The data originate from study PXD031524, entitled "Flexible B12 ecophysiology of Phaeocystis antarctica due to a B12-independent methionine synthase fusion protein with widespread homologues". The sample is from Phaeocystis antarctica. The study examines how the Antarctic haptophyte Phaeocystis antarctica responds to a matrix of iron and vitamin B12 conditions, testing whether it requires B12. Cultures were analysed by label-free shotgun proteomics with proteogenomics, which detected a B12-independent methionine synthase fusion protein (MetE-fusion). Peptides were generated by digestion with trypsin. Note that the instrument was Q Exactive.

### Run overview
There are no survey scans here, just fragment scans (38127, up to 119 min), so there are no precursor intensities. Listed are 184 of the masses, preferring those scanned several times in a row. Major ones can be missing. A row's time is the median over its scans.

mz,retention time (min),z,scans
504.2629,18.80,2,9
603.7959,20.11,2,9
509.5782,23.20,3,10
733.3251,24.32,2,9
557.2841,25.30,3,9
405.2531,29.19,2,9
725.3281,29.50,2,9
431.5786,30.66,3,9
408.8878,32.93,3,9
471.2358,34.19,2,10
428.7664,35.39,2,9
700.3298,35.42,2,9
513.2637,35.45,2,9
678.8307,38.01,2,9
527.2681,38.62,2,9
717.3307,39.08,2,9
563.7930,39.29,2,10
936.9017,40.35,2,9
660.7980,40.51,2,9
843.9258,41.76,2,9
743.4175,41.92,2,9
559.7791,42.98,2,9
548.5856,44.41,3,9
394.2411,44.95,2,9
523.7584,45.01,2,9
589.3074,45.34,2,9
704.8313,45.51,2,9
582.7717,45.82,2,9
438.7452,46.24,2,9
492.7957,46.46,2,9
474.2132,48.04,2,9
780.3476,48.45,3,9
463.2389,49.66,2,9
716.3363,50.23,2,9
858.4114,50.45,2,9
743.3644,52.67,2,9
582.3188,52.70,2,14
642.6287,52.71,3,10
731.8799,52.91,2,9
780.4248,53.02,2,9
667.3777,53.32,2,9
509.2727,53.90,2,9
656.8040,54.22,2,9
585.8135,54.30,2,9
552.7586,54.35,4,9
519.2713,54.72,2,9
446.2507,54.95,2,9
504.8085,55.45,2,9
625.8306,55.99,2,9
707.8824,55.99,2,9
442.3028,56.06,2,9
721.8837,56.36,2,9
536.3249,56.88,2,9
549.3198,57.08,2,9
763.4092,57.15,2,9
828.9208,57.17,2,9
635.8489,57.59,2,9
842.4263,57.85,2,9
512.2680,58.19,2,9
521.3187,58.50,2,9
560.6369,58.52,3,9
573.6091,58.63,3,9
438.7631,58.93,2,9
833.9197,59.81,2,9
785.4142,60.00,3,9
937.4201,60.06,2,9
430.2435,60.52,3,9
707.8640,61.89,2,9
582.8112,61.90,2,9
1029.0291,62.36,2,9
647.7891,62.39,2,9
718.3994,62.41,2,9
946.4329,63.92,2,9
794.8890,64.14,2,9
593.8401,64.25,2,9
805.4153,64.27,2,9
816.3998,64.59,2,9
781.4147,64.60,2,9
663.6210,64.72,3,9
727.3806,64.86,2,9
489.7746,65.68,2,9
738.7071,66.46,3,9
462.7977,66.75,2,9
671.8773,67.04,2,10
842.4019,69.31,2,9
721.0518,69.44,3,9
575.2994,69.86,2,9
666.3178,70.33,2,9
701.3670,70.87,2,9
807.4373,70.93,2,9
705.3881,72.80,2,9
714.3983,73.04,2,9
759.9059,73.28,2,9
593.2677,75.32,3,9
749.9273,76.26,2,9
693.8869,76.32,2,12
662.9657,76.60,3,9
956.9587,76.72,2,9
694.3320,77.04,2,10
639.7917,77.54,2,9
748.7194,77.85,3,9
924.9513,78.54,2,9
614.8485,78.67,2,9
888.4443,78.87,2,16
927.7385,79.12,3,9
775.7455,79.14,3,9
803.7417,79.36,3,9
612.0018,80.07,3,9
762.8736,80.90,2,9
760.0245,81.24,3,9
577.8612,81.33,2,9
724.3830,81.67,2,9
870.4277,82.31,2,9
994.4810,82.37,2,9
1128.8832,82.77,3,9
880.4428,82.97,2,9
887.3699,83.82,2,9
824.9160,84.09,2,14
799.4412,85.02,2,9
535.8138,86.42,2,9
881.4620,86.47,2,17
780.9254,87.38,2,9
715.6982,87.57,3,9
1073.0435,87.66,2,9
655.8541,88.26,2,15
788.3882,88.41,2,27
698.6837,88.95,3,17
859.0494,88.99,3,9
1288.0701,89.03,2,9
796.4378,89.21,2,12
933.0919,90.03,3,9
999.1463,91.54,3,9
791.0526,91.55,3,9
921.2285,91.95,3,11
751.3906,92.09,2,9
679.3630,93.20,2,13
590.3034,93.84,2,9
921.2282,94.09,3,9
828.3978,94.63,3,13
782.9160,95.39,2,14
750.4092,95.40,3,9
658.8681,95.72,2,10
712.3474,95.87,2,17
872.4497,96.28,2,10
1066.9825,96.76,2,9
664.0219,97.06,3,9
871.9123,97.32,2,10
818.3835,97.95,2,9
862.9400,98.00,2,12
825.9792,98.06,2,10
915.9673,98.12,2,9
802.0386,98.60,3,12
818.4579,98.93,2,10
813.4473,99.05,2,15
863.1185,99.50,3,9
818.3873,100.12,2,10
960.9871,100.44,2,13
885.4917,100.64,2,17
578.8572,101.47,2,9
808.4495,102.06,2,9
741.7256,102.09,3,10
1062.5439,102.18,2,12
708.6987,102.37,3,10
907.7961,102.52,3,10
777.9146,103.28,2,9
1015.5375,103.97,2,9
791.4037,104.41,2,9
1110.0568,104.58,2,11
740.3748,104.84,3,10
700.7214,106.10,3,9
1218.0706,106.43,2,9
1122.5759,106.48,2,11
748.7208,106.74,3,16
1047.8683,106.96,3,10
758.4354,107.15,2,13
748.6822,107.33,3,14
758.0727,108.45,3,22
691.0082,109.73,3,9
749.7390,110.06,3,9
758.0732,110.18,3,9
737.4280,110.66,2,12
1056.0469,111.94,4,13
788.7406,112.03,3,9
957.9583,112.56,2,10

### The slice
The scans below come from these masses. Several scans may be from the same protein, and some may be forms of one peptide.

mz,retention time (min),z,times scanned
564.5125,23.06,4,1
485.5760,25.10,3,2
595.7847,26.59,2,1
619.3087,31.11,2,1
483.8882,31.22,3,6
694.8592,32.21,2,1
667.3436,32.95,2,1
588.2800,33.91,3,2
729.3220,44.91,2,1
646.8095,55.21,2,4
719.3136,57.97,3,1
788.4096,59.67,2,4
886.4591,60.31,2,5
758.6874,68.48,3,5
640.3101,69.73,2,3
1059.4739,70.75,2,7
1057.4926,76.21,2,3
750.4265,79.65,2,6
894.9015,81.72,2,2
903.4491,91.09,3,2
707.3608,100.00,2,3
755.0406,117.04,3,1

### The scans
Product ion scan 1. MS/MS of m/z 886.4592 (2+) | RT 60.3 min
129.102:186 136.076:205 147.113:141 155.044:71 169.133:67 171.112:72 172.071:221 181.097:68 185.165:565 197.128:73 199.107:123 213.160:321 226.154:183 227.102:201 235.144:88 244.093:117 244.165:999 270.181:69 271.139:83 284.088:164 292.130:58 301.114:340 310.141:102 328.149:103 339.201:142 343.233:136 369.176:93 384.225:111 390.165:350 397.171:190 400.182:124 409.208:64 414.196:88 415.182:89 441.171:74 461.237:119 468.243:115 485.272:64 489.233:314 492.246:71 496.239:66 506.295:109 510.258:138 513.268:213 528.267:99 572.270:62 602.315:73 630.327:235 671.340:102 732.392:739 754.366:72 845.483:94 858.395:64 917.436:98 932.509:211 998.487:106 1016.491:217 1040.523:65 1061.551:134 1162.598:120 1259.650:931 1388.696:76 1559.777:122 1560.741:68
Fragment annotation: 147.113 = y1 +K; 244.165 = y2 +P; 343.233 = y3 +V; 506.295 = y4 +Y; 732.392 = y6 +PE; 845.483 = y7 +L; 932.509 = y8 +S; 1061.551 = y9 +E; 1162.598 = y10 +T; 1259.650 = y11 +P; 630.327 = y11^2; 1388.696 = y12 +E; 213.160 = b2 +LV; 270.181 = b3 +G; 384.225 = b4 +N; 513.268 = b5 +E; 1040.523 = b10; 129.102 = y1-H2O; 226.154 = y2-H2O; 496.239 = b5-NH3; 185.165 = a2; 485.272 = a5; 169.133 = internal VP-CO; 171.112 = internal PT-CO; 172.071 = internal GN; 181.097 = internal PT-H2O; 197.128 = internal VP; 199.107 = internal PT; 227.102 = internal EP; 244.093 = internal NE; 271.139 = internal VGN; 301.114 = internal GNE; 310.141 = internal EPT-H2O; 328.149 = internal EPT; 390.165 = internal PEY; 400.182 = internal VGNE; 415.182 = internal PTES; 489.233 = internal PEYV; 528.267 = internal PTESL; 136.076 = immonium Y
Peptide: LVGNEPTESLPEYVPK
Reliability: high
Alternative assignments: none
Protein: Uncharacterized protein (PANT1444_LOCUS6583, A0A7S0EBK1)

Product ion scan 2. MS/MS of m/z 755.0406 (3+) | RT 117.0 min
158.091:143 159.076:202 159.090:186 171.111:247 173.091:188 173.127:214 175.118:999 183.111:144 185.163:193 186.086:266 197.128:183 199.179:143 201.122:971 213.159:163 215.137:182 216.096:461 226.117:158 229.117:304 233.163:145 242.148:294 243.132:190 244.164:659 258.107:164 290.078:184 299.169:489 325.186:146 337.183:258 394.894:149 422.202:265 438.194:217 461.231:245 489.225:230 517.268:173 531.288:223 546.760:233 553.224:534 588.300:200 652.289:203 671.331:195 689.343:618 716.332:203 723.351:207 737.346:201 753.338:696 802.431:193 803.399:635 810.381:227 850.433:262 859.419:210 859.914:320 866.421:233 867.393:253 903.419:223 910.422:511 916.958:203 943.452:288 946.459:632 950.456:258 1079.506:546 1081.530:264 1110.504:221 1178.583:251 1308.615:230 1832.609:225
Fragment annotation: 438.194 = y4; 553.224 = y5 +D; 652.289 = y6 +V; 753.338 = y7 +T; 866.421 = y8 +L; 186.086 = b2 +QG; 299.169 = b3 +L; 689.343 = y7-CH4SO; 489.225 = y9-NH3^2; 461.231 = b9-H2O^2; 158.091 = a2
Peptide: QGLMTTVHAATASQLTVDGSM[+15.9949]K
Reliability: fairly high
Alternative assignments: none
Protein: Glyceraldehyde-3-phosphate dehydrogenase (PANT1444_LOCUS10262, A0A7S0EMD8)

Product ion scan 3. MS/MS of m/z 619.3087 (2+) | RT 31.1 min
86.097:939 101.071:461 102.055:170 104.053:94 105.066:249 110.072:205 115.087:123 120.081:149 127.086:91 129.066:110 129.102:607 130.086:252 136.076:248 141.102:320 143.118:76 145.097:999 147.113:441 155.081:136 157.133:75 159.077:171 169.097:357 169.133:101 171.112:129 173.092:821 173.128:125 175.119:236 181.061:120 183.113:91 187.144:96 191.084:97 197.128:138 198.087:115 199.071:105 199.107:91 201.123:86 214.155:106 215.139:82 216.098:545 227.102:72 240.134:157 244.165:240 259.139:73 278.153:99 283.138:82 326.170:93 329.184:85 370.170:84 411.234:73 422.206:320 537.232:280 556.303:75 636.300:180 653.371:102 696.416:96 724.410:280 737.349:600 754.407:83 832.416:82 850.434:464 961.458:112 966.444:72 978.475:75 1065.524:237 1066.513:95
Fragment annotation: 147.113 = y1 +K; 278.153 = y2 +M; 422.206 = y4 +GS; 537.232 = y5 +D; 636.300 = y6 +V; 737.349 = y7 +T; 850.434 = y8 +L; 1065.524 = y10 +SQ; 173.092 = b2 +TA; 129.102 = y1-H2O; 130.086 = y1-NH3; 832.416 = y8-H2O; 961.458 = y9-NH3; 155.081 = b2-H2O; 370.170 = b4-H2O; 145.097 = a2; 159.077 = internal AS; 173.128 = internal TV-CO; 183.113 = internal TV-H2O; 187.144 = internal LT-CO; 197.128 = internal LT-H2O; 198.087 = internal SQ-H2O; 201.123 = internal TV; 215.139 = internal LT; 216.098 = internal SQ; 329.184 = internal SQL; 86.097 = immonium L/I; 101.071 = immonium Q; 104.053 = immonium M
Peptide: TASQLTVDGSMK
Reliability: high
Alternative assignments: none
Protein: Glyceraldehyde-3-phosphate dehydrogenase (PANT1444_LOCUS10262, A0A7S0EMD8)

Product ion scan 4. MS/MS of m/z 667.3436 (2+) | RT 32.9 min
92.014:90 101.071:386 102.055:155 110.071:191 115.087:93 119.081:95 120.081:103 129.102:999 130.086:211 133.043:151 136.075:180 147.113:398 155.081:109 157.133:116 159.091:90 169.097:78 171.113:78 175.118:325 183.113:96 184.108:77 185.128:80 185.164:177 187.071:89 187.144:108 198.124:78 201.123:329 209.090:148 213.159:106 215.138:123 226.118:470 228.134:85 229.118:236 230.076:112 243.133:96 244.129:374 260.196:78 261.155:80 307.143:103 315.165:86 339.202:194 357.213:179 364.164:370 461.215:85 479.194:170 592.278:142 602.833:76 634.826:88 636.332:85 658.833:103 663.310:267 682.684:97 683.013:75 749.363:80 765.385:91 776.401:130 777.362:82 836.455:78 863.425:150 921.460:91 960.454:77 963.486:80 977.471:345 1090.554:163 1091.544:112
Fragment annotation: 147.113 = y1 +K; 307.143 = y2 +C[+57.0215]; 364.164 = y3 +G; 479.194 = y4 +D; 592.278 = y5 +L; 663.310 = y6 +A; 776.401 = y7 +I; 863.425 = y8 +S; 977.471 = y9 +N; 1090.554 = y10 +I; 244.129 = b2 +DK; 357.213 = b3 +I; 129.102 = y1-H2O; 130.086 = y1-NH3; 226.118 = b2-H2O; 339.202 = b3-H2O; 658.833 = prec-NH3^2; 315.165 = internal INS; 133.043 = immonium C(cam)
Peptide: DKINSIALDGC[+57.0215]K
Reliability: high
Alternative assignments: none
Protein: C-CAP/cofactor C-like domain-containing protein (PANT1444_LOCUS18842, A0A7S0I044)

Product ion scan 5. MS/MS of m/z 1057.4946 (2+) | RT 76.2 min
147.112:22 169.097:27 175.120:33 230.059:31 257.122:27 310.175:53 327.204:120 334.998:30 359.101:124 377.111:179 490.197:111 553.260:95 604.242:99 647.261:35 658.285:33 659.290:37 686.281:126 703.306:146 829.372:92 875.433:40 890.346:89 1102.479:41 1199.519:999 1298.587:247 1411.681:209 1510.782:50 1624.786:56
Fragment annotation: 147.112 = y1 +K; 310.175 = y2 +Y; 553.260 = y5 +GGE; 829.372 = y7 +FE; 1102.479 = y10 +GSE; 1199.519 = y11 +P; 1298.587 = y12 +V; 1411.681 = y13 +I; 1624.786 = y15 +NV; 377.111 = b3 +C[+57.0215]SE; 490.197 = b4 +L; 604.242 = b5 +N; 703.306 = b6 +V; 230.059 = b2-H2O; 359.101 = b3-H2O; 686.281 = b6-NH3; 327.204 = internal LNV
Peptide: C[+57.0215]SELNVIVPGSEFEGGEYK
Reliability: high
Alternative assignments: none
Protein: C-CAP/cofactor C-like domain-containing protein (PANT1444_LOCUS18842, A0A7S0I044)

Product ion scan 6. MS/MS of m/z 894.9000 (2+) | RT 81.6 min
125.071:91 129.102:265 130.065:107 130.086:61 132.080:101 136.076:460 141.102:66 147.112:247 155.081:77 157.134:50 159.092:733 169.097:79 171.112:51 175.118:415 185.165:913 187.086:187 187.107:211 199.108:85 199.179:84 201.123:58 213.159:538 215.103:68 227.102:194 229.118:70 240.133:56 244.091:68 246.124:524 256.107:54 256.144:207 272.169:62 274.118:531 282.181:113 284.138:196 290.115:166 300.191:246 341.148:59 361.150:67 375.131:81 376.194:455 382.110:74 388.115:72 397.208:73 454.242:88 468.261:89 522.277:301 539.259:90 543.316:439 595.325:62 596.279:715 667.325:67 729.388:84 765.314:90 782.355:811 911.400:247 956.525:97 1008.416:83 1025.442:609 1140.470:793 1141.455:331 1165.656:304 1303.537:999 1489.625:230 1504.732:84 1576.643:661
Fragment annotation: 175.118 = y1 +R; 376.194 = y3 +SN; 539.259 = y4 +Y; 596.279 = y5 +G; 782.355 = y6 +W; 911.400 = y7 +E; 1025.442 = y8 +N; 1140.470 = y9 +D; 1303.537 = y10 +Y; 1489.625 = y11 +W; 1576.643 = y12 +S; 213.159 = b2 +LV; 300.191 = b3 +S; 1008.416 = y8-NH3; 282.181 = b3-H2O; 468.261 = b4-H2O; 185.165 = a2; 169.097 = internal VS-H2O; 187.107 = internal VS; 244.091 = internal NE; 246.124 = internal SW-CO; 256.107 = internal SW-H2O; 274.118 = internal SW; 136.076 = immonium Y; 159.092 = immonium W
Peptide: LVSWYDNEWGYSNR
Reliability: high
Alternative assignments: none
Protein: Glyceraldehyde-3-phosphate dehydrogenase (PANT1444_LOCUS10262, A0A7S0EMD8)

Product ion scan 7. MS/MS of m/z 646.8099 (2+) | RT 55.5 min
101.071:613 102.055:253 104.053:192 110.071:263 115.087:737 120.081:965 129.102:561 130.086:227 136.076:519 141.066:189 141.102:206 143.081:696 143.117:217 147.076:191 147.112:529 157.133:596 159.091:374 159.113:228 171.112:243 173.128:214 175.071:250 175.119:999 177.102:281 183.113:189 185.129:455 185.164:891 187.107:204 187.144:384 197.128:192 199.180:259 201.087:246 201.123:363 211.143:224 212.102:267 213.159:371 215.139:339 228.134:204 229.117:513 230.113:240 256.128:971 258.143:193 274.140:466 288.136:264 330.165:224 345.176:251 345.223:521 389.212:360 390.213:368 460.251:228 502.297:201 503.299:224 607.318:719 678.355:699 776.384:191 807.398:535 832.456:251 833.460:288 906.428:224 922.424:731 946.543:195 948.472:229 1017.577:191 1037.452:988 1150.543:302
Fragment annotation: 175.119 = y1 +R; 345.223 = y3 +AV; 460.251 = y4 +D; 607.318 = y5 +F; 678.355 = y6 +A; 807.398 = y7 +E; 922.424 = y8 +D; 1037.452 = y9 +D; 1150.543 = y10 +L; 143.081 = b2 +AA; 115.087 = a2; 102.055 = immonium E; 120.081 = immonium F
Peptide: AALDDEAFDAVR
Reliability: high
Alternative assignments: none
Protein: DUF7788 domain-containing protein (PANT1444_LOCUS3489, A0A7S0E7H7)

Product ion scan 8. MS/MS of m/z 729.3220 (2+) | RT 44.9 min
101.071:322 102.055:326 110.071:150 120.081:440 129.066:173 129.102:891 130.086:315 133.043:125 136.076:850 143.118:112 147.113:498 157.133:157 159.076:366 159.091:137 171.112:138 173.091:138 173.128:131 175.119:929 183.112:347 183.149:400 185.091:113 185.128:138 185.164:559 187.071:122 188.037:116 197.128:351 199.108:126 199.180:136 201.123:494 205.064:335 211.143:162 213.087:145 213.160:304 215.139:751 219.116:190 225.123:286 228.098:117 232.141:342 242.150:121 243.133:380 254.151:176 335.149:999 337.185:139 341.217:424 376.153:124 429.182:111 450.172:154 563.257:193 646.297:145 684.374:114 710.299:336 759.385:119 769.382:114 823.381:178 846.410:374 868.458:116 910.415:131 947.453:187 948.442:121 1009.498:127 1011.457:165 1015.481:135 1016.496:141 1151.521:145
Fragment annotation: 175.119 = y1 +R; 335.149 = y2 +C[+57.0215]; 450.172 = y3 +D; 563.257 = y4 +I; 710.299 = y5 +M[+15.9949]; 823.381 = y6 +L; 910.415 = y7 +S; 1011.457 = y8 +T; 243.133 = b2 +EL; 646.297 = y5-CH4SO; 759.385 = y6-CH4SO; 846.410 = y7-CH4SO; 1151.521 = y10-CH4SO; 225.123 = b2-H2O; 429.182 = b4-H2O; 102.055 = a1; 215.139 = a2; 376.153 = internal M[+15.9949]ID; 133.043 = immonium C(cam)
Peptide: ELGM[+15.9949]TSLM[+15.9949]IDC[+57.0215]R
Reliability: high
Alternative assignments: none
Protein: UDP-galactopyranose mutase C-terminal domain-containing protein (PANT1444_LOCUS14182, A0A7S0EXE5)

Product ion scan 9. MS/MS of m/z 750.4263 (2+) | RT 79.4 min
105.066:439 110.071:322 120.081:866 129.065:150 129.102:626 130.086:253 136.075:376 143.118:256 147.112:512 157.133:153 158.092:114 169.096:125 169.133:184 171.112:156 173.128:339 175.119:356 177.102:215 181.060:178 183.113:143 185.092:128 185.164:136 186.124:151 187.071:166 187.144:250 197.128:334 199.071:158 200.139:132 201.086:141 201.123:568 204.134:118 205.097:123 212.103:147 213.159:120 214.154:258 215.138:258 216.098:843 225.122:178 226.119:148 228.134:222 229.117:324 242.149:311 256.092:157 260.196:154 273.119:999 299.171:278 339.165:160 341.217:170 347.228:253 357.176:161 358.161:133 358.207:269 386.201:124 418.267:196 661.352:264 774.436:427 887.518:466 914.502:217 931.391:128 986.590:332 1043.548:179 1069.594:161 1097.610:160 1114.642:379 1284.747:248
Fragment annotation: 147.112 = y1 +K; 260.196 = y2 +L; 347.228 = y3 +S; 418.267 = y4 +A; 661.352 = y6 +NE; 774.436 = y7 +L; 887.518 = y8 +I; 986.590 = y9 +V; 1114.642 = y10 +Q; 1284.747 = y12 +GI; 216.098 = b2 +SQ; 273.119 = b3 +G; 386.201 = b4 +I; 129.102 = y1-H2O; 130.086 = y1-NH3; 1097.610 = y10-NH3; 199.071 = b2-NH3; 256.092 = b3-NH3; 358.207 = a4; 299.171 = internal QGI; 339.165 = internal LNE-H2O; 341.217 = internal IQV; 357.176 = internal LNE
Peptide: SQGIQVILNEASLK
Reliability: high
Alternative assignments: none
Protein: C-CAP/cofactor C-like domain-containing protein (PANT1444_LOCUS18842, A0A7S0I044)

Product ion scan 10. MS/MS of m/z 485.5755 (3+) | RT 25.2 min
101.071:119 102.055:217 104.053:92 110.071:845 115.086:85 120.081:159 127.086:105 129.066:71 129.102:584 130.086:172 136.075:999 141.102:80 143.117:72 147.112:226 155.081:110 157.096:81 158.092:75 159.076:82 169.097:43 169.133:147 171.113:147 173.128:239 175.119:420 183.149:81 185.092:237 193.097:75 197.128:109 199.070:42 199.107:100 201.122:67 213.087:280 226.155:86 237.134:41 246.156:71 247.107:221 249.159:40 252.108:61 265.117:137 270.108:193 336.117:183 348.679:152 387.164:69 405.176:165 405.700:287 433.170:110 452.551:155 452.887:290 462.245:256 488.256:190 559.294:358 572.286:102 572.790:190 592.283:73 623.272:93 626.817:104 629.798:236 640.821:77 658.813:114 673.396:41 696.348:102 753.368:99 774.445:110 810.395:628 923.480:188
Fragment annotation: 175.119 = y1 +R; 246.156 = y2 +A; 488.256 = y4 +NQ; 559.294 = y5 +A; 696.348 = y6 +H; 348.679 = y6^2; 753.368 = y7 +G; 810.395 = y8 +G; 405.700 = y8^2; 923.480 = y9 +I; 462.245 = y9^2; 572.286 = y11^2 +GY; 629.798 = y12^2 +D; 452.551 = y13^3 +P; 197.128 = b2 +VP; 158.092 = y1-NH3; 169.133 = a2; 143.117 = internal IG-CO; 171.113 = internal IG; 185.092 = internal PD-CO; 213.087 = internal PD; 252.108 = internal GGH; 270.108 = internal PDG; 336.117 = internal DGY; 433.170 = internal PDGY; 101.071 = immonium Q; 110.071 = immonium H; 136.075 = immonium Y
Peptide: VPDGYIGGHANQAR
Reliability: high
Alternative assignments: none
Protein: Dipeptidase (PANT1444_LOCUS11436, A0A7S0EPB0)

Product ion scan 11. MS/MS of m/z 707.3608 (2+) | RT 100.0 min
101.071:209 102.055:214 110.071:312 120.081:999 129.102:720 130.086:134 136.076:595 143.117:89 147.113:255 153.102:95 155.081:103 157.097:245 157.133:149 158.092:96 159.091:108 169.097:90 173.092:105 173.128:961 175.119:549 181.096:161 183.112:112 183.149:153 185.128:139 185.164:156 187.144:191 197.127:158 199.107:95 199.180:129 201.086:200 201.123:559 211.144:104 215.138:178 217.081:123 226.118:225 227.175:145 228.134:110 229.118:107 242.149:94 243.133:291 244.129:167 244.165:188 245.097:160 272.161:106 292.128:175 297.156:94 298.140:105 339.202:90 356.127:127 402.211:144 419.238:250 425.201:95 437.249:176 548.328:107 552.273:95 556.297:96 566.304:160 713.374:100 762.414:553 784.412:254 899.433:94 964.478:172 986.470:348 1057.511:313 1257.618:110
Fragment annotation: nothing assigned
Peptide: no confident match

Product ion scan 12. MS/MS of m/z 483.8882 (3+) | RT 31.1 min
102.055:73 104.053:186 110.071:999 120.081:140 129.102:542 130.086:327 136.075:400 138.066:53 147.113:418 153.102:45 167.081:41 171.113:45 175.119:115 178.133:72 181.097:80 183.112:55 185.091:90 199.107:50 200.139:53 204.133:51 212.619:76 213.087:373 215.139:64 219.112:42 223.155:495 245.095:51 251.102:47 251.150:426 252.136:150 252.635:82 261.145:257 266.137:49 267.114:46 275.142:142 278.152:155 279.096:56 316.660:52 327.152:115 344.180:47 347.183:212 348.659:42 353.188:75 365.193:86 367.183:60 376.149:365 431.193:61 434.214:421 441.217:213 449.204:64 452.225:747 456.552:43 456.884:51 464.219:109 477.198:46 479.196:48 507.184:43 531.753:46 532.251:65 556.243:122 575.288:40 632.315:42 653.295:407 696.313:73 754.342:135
Fragment annotation: 147.113 = y1 +K; 278.152 = y2 +M; 441.217 = y3 +Y; 556.243 = y4 +D; 653.295 = y5 +P; 327.152 = y5^2; 754.342 = y6 +T; 251.150 = b2 +HI; 365.193 = b3 +N; 452.225 = b4 +S; 275.142 = b5^2 +P; 696.313 = b6 +M[+15.9949]; 348.659 = b6^2; 129.102 = y1-H2O; 130.086 = y1-NH3; 347.183 = b3-H2O; 434.214 = b4-H2O; 532.251 = b5-NH3; 266.137 = b5-H2O^2; 632.315 = b6-CH4SO; 223.155 = a2; 167.081 = internal SP-H2O; 171.113 = internal TP-CO; 181.097 = internal TP-H2O; 185.091 = internal SP; 199.107 = internal TP; 213.087 = internal PD; 245.095 = internal PM[+15.9949]; 251.102 = internal DY-CO; 279.096 = internal DY; 376.149 = internal PDY; 477.198 = internal TPDY; 104.053 = immonium M; 110.071 = immonium H; 136.075 = immonium Y
Peptide: HINSPM[+15.9949]TPDYMK
Reliability: high
Alternative assignments: none
Protein: Glyceraldehyde-3-phosphate dehydrogenase (PANT1444_LOCUS10262, A0A7S0EMD8)

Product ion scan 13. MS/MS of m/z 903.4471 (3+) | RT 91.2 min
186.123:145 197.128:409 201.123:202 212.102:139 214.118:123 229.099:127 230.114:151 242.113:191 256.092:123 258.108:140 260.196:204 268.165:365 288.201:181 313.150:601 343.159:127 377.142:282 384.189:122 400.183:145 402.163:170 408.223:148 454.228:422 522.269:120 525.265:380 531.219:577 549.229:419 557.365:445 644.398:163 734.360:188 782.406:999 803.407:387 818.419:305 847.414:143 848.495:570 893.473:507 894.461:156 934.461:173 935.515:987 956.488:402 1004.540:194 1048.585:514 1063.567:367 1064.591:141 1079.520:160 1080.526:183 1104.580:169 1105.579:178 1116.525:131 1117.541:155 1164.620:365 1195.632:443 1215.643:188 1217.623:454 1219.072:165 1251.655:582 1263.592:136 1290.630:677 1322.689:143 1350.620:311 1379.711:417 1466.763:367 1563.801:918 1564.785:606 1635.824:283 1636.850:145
Fragment annotation: 260.196 = y2 +LK; 557.365 = y5 +PSL; 644.398 = y6 +S; 848.495 = y8 +GF; 935.515 = y9 +S; 1048.585 = y10 +L; 1195.632 = y11 +M[+15.9949]; 1635.824 = y15; 818.419 = y15^2; 402.163 = b5; 549.229 = b6 +F; 256.092 = b3-H2O; 531.219 = b6-H2O; 212.102 = internal TAG-H2O; 230.114 = internal TAG; 258.108 = internal AAD; 268.165 = internal PVA; 313.150 = internal PNT; 454.228 = internal PVAAD; 525.265 = internal PVAADA
Peptide: GDTAGFPVAADAPNTQM[+15.9949]LSGFSPSLLK
Reliability: fairly high
Alternative assignments: none
Protein: DUF7788 domain-containing protein (PANT1444_LOCUS3489, A0A7S0E7H7)

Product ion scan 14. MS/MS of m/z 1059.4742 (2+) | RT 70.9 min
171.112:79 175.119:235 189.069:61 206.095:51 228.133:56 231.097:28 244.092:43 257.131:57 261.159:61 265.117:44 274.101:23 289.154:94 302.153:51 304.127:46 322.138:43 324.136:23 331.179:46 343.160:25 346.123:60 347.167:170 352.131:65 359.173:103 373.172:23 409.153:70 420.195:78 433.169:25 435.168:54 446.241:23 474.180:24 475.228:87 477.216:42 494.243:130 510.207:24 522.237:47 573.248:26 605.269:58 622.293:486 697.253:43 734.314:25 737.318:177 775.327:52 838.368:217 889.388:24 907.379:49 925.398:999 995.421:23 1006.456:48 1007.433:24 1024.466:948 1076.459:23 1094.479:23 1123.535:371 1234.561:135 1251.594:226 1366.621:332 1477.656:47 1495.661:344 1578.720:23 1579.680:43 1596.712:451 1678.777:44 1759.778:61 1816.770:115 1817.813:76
Fragment annotation: 175.119 = y1 +R; 347.167 = y3 +GD; 475.228 = y4 +Q; 622.293 = y5 +F; 737.318 = y6 +D; 838.368 = y7 +T; 925.398 = y8 +S; 1024.466 = y9 +V; 1123.535 = y10 +V; 1251.594 = y11 +Q; 1366.621 = y12 +D; 1495.661 = y13 +E; 1596.712 = y14 +T; 1759.778 = y15 +Y; 171.112 = b2 +GI; 302.153 = b3 +M; 359.173 = b4 +G; 522.237 = b5 +Y; 1094.479 = b10; 1006.456 = y9-H2O; 1007.433 = y9-NH3; 1234.561 = y11-NH3; 1477.656 = y13-H2O; 1579.680 = y14-NH3; 605.269 = b6-H2O; 734.314 = b7-H2O; 1076.459 = b10-H2O; 331.179 = a4; 494.243 = a5; 189.069 = internal MG; 228.133 = internal QV; 231.097 = internal TE; 244.092 = internal DQ; 265.117 = internal YT; 304.127 = internal GYT-H2O; 322.138 = internal GYT; 343.160 = internal DQV; 346.123 = internal TED; 352.131 = internal MGY; 474.180 = internal TEDQ
Peptide: GIMGYTEDQVVSTDFQGDR
Reliability: high
Alternative assignments: none
Protein: Glyceraldehyde-3-phosphate dehydrogenase (PANT1444_LOCUS10262, A0A7S0EMD8)

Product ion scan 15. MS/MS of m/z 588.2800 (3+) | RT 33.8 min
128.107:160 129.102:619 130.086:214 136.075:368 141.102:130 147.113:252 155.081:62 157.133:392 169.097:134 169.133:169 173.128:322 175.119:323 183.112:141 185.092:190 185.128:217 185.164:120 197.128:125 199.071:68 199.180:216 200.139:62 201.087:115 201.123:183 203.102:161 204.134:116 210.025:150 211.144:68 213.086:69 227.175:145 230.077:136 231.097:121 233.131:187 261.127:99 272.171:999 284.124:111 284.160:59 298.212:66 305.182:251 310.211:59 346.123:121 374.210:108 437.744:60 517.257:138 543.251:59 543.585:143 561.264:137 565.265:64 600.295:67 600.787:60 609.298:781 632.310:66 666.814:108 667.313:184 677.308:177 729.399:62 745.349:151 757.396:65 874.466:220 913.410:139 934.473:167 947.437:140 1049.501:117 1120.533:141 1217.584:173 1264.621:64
Fragment annotation: 147.113 = y1 +K; 204.134 = y2 +G; 305.182 = y3 +T; 517.257 = y5 +PD; 934.473 = y8 +NFR; 1049.501 = y9 +D; 1120.533 = y10 +A; 1217.584 = y11 +P; 609.298 = y11^2; 666.814 = y12^2 +D; 201.123 = b2 +VT; 129.102 = y1-H2O; 130.086 = y1-NH3; 600.295 = y11-H2O^2; 600.787 = y11-NH3^2; 183.112 = b2-H2O; 284.160 = b3-H2O; 173.128 = a2; 284.124 = internal DPA; 346.123 = internal TED
Peptide: VTTEDPADNFRPDTGK
Reliability: high
Alternative assignments: none
Protein: Pyruvate carboxylase (PANT1444_LOCUS3711, A0A7S0E4E3)

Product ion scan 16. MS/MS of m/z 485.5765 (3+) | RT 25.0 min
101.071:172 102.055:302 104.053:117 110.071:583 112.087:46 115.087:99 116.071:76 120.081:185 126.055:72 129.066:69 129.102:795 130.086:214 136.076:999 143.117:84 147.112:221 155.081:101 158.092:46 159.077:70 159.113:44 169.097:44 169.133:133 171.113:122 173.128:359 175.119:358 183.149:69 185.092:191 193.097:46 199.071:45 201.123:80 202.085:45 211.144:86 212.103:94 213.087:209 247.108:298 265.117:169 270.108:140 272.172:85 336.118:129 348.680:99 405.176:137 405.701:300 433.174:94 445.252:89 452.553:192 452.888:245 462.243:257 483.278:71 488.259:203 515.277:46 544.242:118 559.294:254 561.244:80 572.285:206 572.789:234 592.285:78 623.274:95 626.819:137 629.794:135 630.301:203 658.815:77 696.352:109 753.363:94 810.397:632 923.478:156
The same precursor as scan 10 and at about the same time. The peaks in common include that scan's y6^2, y8, y8^2, y9, y9^2, y11^2, y12^2 and y13^3.
Fragment annotation: 175.119 = y1 +R; 488.259 = y4 +NQA; 559.294 = y5 +A; 696.352 = y6 +H; 348.680 = y6^2; 810.397 = y8 +GG; 405.701 = y8^2; 923.478 = y9 +I; 462.243 = y9^2; 572.285 = y11^2 +GY; 629.794 = y12^2 +D; 452.553 = y13^3 +P; 158.092 = y1-NH3; 169.133 = a2; 143.117 = internal IG-CO; 171.113 = internal IG; 185.092 = internal PD-CO; 213.087 = internal PD; 270.108 = internal PDG; 336.118 = internal DGY; 433.174 = internal PDGY; 101.071 = immonium Q; 110.071 = immonium H; 112.087 = immonium R-NH3; 136.076 = immonium Y; 452.888 = y13^3 iso1; 572.789 = y11^2 iso1; 630.301 = y12^2 iso1
Peptide: VPDGYIGGHANQAR
Reliability: high
Alternative assignments: none
Protein: Dipeptidase (PANT1444_LOCUS11436, A0A7S0EPB0)

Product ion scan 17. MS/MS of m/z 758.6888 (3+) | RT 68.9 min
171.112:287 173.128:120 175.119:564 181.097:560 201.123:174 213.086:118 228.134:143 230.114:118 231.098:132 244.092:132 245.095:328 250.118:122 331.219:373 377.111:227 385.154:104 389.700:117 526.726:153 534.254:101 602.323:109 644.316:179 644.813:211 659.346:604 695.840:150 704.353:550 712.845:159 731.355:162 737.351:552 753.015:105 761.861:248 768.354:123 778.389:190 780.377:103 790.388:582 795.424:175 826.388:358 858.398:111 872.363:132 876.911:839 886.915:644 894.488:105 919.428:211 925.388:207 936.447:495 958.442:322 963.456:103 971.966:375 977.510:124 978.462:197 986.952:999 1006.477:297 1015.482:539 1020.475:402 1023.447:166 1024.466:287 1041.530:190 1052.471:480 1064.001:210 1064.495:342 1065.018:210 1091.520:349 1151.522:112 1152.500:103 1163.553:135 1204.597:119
Relative to scan 14, this peptide measures about 156.11 Da heavier. Recurring here: scan 14's b2 and y1. Moved by the same mass: scan 14's y5 to 778.389 (y6 here).
Fragment annotation: 175.119 = y1 +R; 331.219 = y2 +R; 778.389 = y6; 389.700 = y6^2; 704.353 = y12^2; 761.861 = y13^2 +D; 826.388 = y14^2 +E; 876.911 = y15^2 +T; 958.442 = y16^2 +Y; 986.952 = y17^2 +G; 1052.471 = y18^2 +M; 171.112 = b2 +GI; 695.840 = y12-NH3^2; 753.015 = prec-NH3^3
Peptide: GIMGYTEDQVVSTDFQGDRR
Reliability: high
Alternative assignments: none
Protein: Glyceraldehyde-3-phosphate dehydrogenase (PANT1444_LOCUS10262, A0A7S0EMD8)

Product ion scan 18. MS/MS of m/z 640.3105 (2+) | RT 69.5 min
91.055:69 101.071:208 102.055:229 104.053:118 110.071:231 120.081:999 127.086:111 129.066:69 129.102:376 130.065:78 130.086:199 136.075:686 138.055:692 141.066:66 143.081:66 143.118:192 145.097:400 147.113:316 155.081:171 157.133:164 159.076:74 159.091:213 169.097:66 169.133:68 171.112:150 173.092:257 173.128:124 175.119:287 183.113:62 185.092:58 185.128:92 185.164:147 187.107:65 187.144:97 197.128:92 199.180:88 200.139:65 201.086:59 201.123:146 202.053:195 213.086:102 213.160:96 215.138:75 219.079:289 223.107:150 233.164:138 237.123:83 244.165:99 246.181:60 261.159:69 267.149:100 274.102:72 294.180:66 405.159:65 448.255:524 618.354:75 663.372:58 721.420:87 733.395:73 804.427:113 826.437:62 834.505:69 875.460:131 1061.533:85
Fragment annotation: 147.113 = y1 +K; 294.180 = y2 +F; 448.255 = y4 +PG; 618.354 = y6 +GL; 733.395 = y7 +D; 804.427 = y8 +A; 875.460 = y9 +A; 1061.533 = y10 +W; 219.079 = b2 +AM[+15.9949]; 405.159 = b3 +W; 129.102 = y1-H2O; 130.086 = y1-NH3; 155.081 = b2-CH4SO; 104.053 = immonium M; 120.081 = immonium F; 159.091 = immonium W
Peptide: AM[+15.9949]WAADGLPGFK
Reliability: high
Alternative assignments: none
Protein: Sugar phosphate transporter domain-containing protein (PANT1444_LOCUS1283, A0A7S0HCA8)

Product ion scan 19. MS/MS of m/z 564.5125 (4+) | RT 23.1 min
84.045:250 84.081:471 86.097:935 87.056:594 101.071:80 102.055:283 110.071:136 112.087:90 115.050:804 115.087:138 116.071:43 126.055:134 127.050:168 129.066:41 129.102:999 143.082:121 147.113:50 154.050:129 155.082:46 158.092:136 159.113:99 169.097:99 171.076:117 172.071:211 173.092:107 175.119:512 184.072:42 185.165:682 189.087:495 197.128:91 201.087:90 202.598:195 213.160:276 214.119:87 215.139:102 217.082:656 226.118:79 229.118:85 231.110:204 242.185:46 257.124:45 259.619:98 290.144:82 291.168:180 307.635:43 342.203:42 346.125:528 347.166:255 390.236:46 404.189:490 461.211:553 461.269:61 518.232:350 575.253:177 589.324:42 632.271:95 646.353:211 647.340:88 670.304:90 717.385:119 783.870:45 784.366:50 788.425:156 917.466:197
Fragment annotation: 175.119 = y1 +R; 290.144 = y2 +D; 347.166 = y3 +G; 404.189 = y4 +G; 202.598 = y4^2; 461.211 = y5 +G; 231.110 = y5^2; 518.232 = y6 +G; 259.619 = y6^2; 575.253 = y7 +G; 632.271 = y8 +G; 217.082 = b2 +SE; 346.125 = b3 +E; 783.870 = b14^2; 158.092 = y1-NH3; 307.635 = y8-H2O^2; 189.087 = a2; 87.056 = internal GG-CO; 115.050 = internal GG; 155.082 = internal PG; 172.071 = internal GGG; 242.185 = internal IK; 84.045 = immonium E-H2O; 84.081 = immonium K-NH3; 86.097 = immonium L/I; 101.071 = immonium Q; 102.055 = immonium E; 112.087 = immonium R-NH3; 784.366 = b14^2 iso1
Peptide: SEEIKQEEPRPGEGGGGGGGGDR
Reliability: high
Alternative assignments: none
Protein: Uncharacterized protein (PANT1444_LOCUS3979, A0A7S0E591)

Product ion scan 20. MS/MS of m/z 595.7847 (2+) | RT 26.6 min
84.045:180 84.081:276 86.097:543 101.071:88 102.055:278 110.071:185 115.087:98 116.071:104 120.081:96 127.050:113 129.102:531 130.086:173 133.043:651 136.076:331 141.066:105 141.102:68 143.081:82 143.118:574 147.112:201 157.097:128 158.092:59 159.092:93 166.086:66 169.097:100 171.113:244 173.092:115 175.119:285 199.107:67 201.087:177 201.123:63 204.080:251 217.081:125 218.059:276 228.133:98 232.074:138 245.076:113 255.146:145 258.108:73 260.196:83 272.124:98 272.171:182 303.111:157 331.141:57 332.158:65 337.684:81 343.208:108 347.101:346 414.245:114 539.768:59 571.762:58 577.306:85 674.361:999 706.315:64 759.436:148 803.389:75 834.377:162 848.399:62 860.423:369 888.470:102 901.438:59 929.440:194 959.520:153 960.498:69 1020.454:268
Fragment annotation: 175.119 = y1 +R; 272.171 = y2 +P; 343.208 = y3 +A; 414.245 = y4 +A; 577.306 = y5 +Y; 674.361 = y6 +P; 337.684 = y6^2; 860.423 = y8 +GE; 1020.454 = y9 +C[+57.0215]; 171.113 = b2 +AV; 331.141 = b3 +C[+57.0215]; 158.092 = y1-NH3; 255.146 = y2-NH3; 143.118 = a2; 332.158 = internal PYA; 347.101 = internal C[+57.0215]GE; 84.045 = immonium E-H2O; 102.055 = immonium E; 133.043 = immonium C(cam); 136.076 = immonium Y
Peptide: AVC[+57.0215]GEPYAAPR
Reliability: high
Alternative assignments: none
Protein: DUF7788 domain-containing protein (PANT1444_LOCUS3489, A0A7S0E7H7)

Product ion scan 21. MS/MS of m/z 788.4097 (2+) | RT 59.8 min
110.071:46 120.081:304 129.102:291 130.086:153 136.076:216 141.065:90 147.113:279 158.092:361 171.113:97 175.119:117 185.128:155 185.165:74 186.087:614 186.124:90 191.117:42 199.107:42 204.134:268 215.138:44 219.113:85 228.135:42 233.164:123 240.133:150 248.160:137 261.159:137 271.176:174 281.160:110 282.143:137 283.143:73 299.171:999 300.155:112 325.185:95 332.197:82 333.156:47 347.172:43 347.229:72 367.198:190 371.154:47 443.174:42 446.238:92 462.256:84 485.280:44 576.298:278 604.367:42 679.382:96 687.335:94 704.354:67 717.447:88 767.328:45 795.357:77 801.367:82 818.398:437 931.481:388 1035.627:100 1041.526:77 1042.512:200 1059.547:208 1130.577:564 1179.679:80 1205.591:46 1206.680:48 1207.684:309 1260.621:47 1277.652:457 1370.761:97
Fragment annotation: 147.113 = y1 +K; 248.160 = y2 +T; 347.229 = y3 +V; 462.256 = y4 +D; 576.298 = y6 +GG; 704.354 = y7 +Q; 818.398 = y8 +N; 931.481 = y9 +L; 1059.547 = y10 +Q; 1130.577 = y11 +A; 1277.652 = y12 +F; 186.087 = b2 +NA; 299.171 = b3 +L; 446.238 = b4 +F; 129.102 = y1-H2O; 130.086 = y1-NH3; 687.335 = y7-NH3; 801.367 = y8-NH3; 1041.526 = y10-H2O; 1042.512 = y10-NH3; 1260.621 = y12-NH3; 281.160 = b3-H2O; 282.143 = b3-NH3; 158.092 = a2; 271.176 = a3; 185.128 = internal AL; 191.117 = internal FA-CO; 219.113 = internal FA; 228.135 = internal LN; 233.164 = internal LF-CO; 261.159 = internal LF; 332.197 = internal ALF; 347.172 = internal FAQ; 120.081 = immonium F
Peptide: NALFAQLNQGGDVTK
Reliability: high
Alternative assignments: none
Protein: C-CAP/cofactor C-like domain-containing protein (PANT1444_LOCUS18842, A0A7S0I044)

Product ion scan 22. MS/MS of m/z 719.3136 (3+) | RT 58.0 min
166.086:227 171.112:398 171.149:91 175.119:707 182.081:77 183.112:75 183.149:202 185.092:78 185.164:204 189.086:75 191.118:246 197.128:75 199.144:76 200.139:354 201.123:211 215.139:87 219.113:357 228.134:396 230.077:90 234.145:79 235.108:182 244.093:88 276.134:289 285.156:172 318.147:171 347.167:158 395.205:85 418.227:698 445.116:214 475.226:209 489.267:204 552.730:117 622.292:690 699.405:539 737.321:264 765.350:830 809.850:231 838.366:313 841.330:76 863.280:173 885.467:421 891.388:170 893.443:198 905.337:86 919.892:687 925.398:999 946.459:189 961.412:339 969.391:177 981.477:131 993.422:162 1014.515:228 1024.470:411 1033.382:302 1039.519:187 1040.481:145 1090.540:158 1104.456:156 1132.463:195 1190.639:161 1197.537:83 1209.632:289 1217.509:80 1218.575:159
Against scan 14, the neutral mass is about 37.99 Da heavier. Recurring here: scan 14's y1, y3, y4, y5, y6, y7, y8 and y9. Shifted by that mass: that scan's b10 to 1132.463.
Fragment annotation: 175.119 = y1 +R; 347.167 = y3 +GD; 475.226 = y4 +Q; 622.292 = y5 +F; 737.321 = y6 +D; 838.366 = y7 +T; 925.398 = y8 +S; 1024.470 = y9 +V; 809.850 = y14^2; 891.388 = y15^2 +Y; 919.892 = y16^2 +G; 993.422 = y17^2 +M[+15.9949]; 171.112 = b2 +GI; 318.147 = b3 +M[+15.9949]; 905.337 = b8; 1033.382 = b9 +Q; 1132.463 = b10 +V; 961.412 = y17-CH4SO^2; 841.330 = b8-CH4SO; 969.391 = b9-CH4SO; 1104.456 = a10
Peptide: GIM[+15.9949]GYTEDQVVSTDFQGDR with a sodium ion in place of a proton (+21.982 Da); the site is not settled
Reliability: fairly high
Alternative assignments: none
Protein: Glyceraldehyde-3-phosphate dehydrogenase (PANT1444_LOCUS10262, A0A7S0EMD8)

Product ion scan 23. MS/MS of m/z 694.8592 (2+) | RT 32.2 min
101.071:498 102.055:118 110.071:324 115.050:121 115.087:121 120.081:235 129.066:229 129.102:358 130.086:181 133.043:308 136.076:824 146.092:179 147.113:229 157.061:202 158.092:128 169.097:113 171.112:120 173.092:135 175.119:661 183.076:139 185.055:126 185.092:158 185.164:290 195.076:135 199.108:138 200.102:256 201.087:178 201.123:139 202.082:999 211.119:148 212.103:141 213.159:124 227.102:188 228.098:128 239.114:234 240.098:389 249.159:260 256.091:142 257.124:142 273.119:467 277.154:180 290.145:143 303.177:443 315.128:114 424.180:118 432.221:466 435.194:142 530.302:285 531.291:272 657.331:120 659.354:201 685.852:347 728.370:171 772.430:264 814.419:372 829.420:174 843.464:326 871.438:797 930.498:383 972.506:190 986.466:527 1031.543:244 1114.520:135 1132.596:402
Fragment annotation: 175.119 = y1 +R; 530.302 = y4 +QNI; 659.354 = y5 +E; 772.430 = y6 +L; 843.464 = y7 +A; 930.498 = y8 +S; 1031.543 = y9 +T; 1132.596 = y10 +T; 257.124 = b2 +QQ; 158.092 = y1-NH3; 239.114 = b2-H2O; 240.098 = b2-NH3; 101.071 = a1; 685.852 = prec-H2O^2; 102.055 = immonium E
Peptide: QQTTSALEQNIR
Reliability: high
Alternative assignments: none
Protein: K Homology domain-containing protein (PANT1444_LOCUS12008, A0A7S0ESZ3)
Probable second peptide in the scan: SNAQDGPWVEQR (2+, m/z 693.82): 202.082 = b2; 273.119 = b3; 303.177 = y2; 432.221 = y3; 531.291 = y4; 814.419 = y6; 871.438 = y7; 986.466 = y8; 1114.520 = y9

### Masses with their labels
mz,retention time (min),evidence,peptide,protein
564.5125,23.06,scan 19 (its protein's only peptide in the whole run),SEEIKQEEPRPGEGGGGGGGGDR,Uncharacterized protein (A0A7S0E591) (rests on one peptide)
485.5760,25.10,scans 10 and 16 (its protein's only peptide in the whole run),VPDGYIGGHANQAR,Dipeptidase (A0A7S0EPB0) (rests on one peptide)
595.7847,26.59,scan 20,AVC[+57.0215]GEPYAAPR,DUF7788 domain-containing protein (A0A7S0E7H7)
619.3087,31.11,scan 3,TASQLTVDGSMK,Glyceraldehyde-3-phosphate dehydrogenase (A0A7S0EMD8)
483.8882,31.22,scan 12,HINSPM[+15.9949]TPDYMK,Glyceraldehyde-3-phosphate dehydrogenase (A0A7S0EMD8)
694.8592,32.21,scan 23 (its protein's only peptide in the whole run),QQTTSALEQNIR,K Homology domain-containing protein (A0A7S0ESZ3) (rests on one peptide)
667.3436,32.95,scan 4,DKINSIALDGC[+57.0215]K,C-CAP/cofactor C-like domain-containing protein (A0A7S0I044)
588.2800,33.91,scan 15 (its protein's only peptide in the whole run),VTTEDPADNFRPDTGK,Pyruvate carboxylase (A0A7S0E4E3) (rests on one peptide)
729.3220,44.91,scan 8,ELGM[+15.9949]TSLM[+15.9949]IDC[+57.0215]R,UDP-galactopyranose mutase C-terminal domain-containing protein (A0A7S0EXE5)
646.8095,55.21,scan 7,AALDDEAFDAVR,DUF7788 domain-containing protein (A0A7S0E7H7)
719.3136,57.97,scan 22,GIM[+15.9949]GYTEDQVVSTDFQGDR with a sodium ion in place of a proton (+21.982 Da) (unlocalised),Glyceraldehyde-3-phosphate dehydrogenase (A0A7S0EMD8)
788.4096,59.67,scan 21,NALFAQLNQGGDVTK,C-CAP/cofactor C-like domain-containing protein (A0A7S0I044)
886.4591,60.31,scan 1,LVGNEPTESLPEYVPK,Uncharacterized protein (A0A7S0EBK1)
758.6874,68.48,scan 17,GIMGYTEDQVVSTDFQGDRR,Glyceraldehyde-3-phosphate dehydrogenase (A0A7S0EMD8)
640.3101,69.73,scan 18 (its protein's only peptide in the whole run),AM[+15.9949]WAADGLPGFK,Sugar phosphate transporter domain-containing protein (A0A7S0HCA8) (rests on one peptide)
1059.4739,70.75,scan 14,GIMGYTEDQVVSTDFQGDR,Glyceraldehyde-3-phosphate dehydrogenase (A0A7S0EMD8)
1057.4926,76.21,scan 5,C[+57.0215]SELNVIVPGSEFEGGEYK,C-CAP/cofactor C-like domain-containing protein (A0A7S0I044)
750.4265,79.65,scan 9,SQGIQVILNEASLK,C-CAP/cofactor C-like domain-containing protein (A0A7S0I044)
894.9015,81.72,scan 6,LVSWYDNEWGYSNR,Glyceraldehyde-3-phosphate dehydrogenase (A0A7S0EMD8)
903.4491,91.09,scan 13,GDTAGFPVAADAPNTQM[+15.9949]LSGFSPSLLK,DUF7788 domain-containing protein (A0A7S0E7H7)
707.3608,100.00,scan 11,unknown,-
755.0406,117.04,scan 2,QGLMTTVHAATASQLTVDGSM[+15.9949]K,Glyceraldehyde-3-phosphate dehydrogenase (A0A7S0EMD8)

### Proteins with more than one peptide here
- Scans 2, 3, 6, 12, 14, 17 and 22: 6 peptides of Glyceraldehyde-3-phosphate dehydrogenase (PANT1444_LOCUS10262, A0A7S0EMD8). These scans cover residues 54-65, 195-216, 296-315 and 334-347 of its 360 residues.
- Scans 4, 5, 9 and 21: 4 peptides of C-CAP/cofactor C-like domain-containing protein (PANT1444_LOCUS18842, A0A7S0I044). These scans cover residues 38-52, 134-145, 182-195 and 203-221 of its 249 residues.
- Scans 7, 13 and 20: 3 peptides of DUF7788 domain-containing protein (PANT1444_LOCUS3489, A0A7S0E7H7). These scans cover residues 162-172, 180-206 and 243-254 of its 301 residues.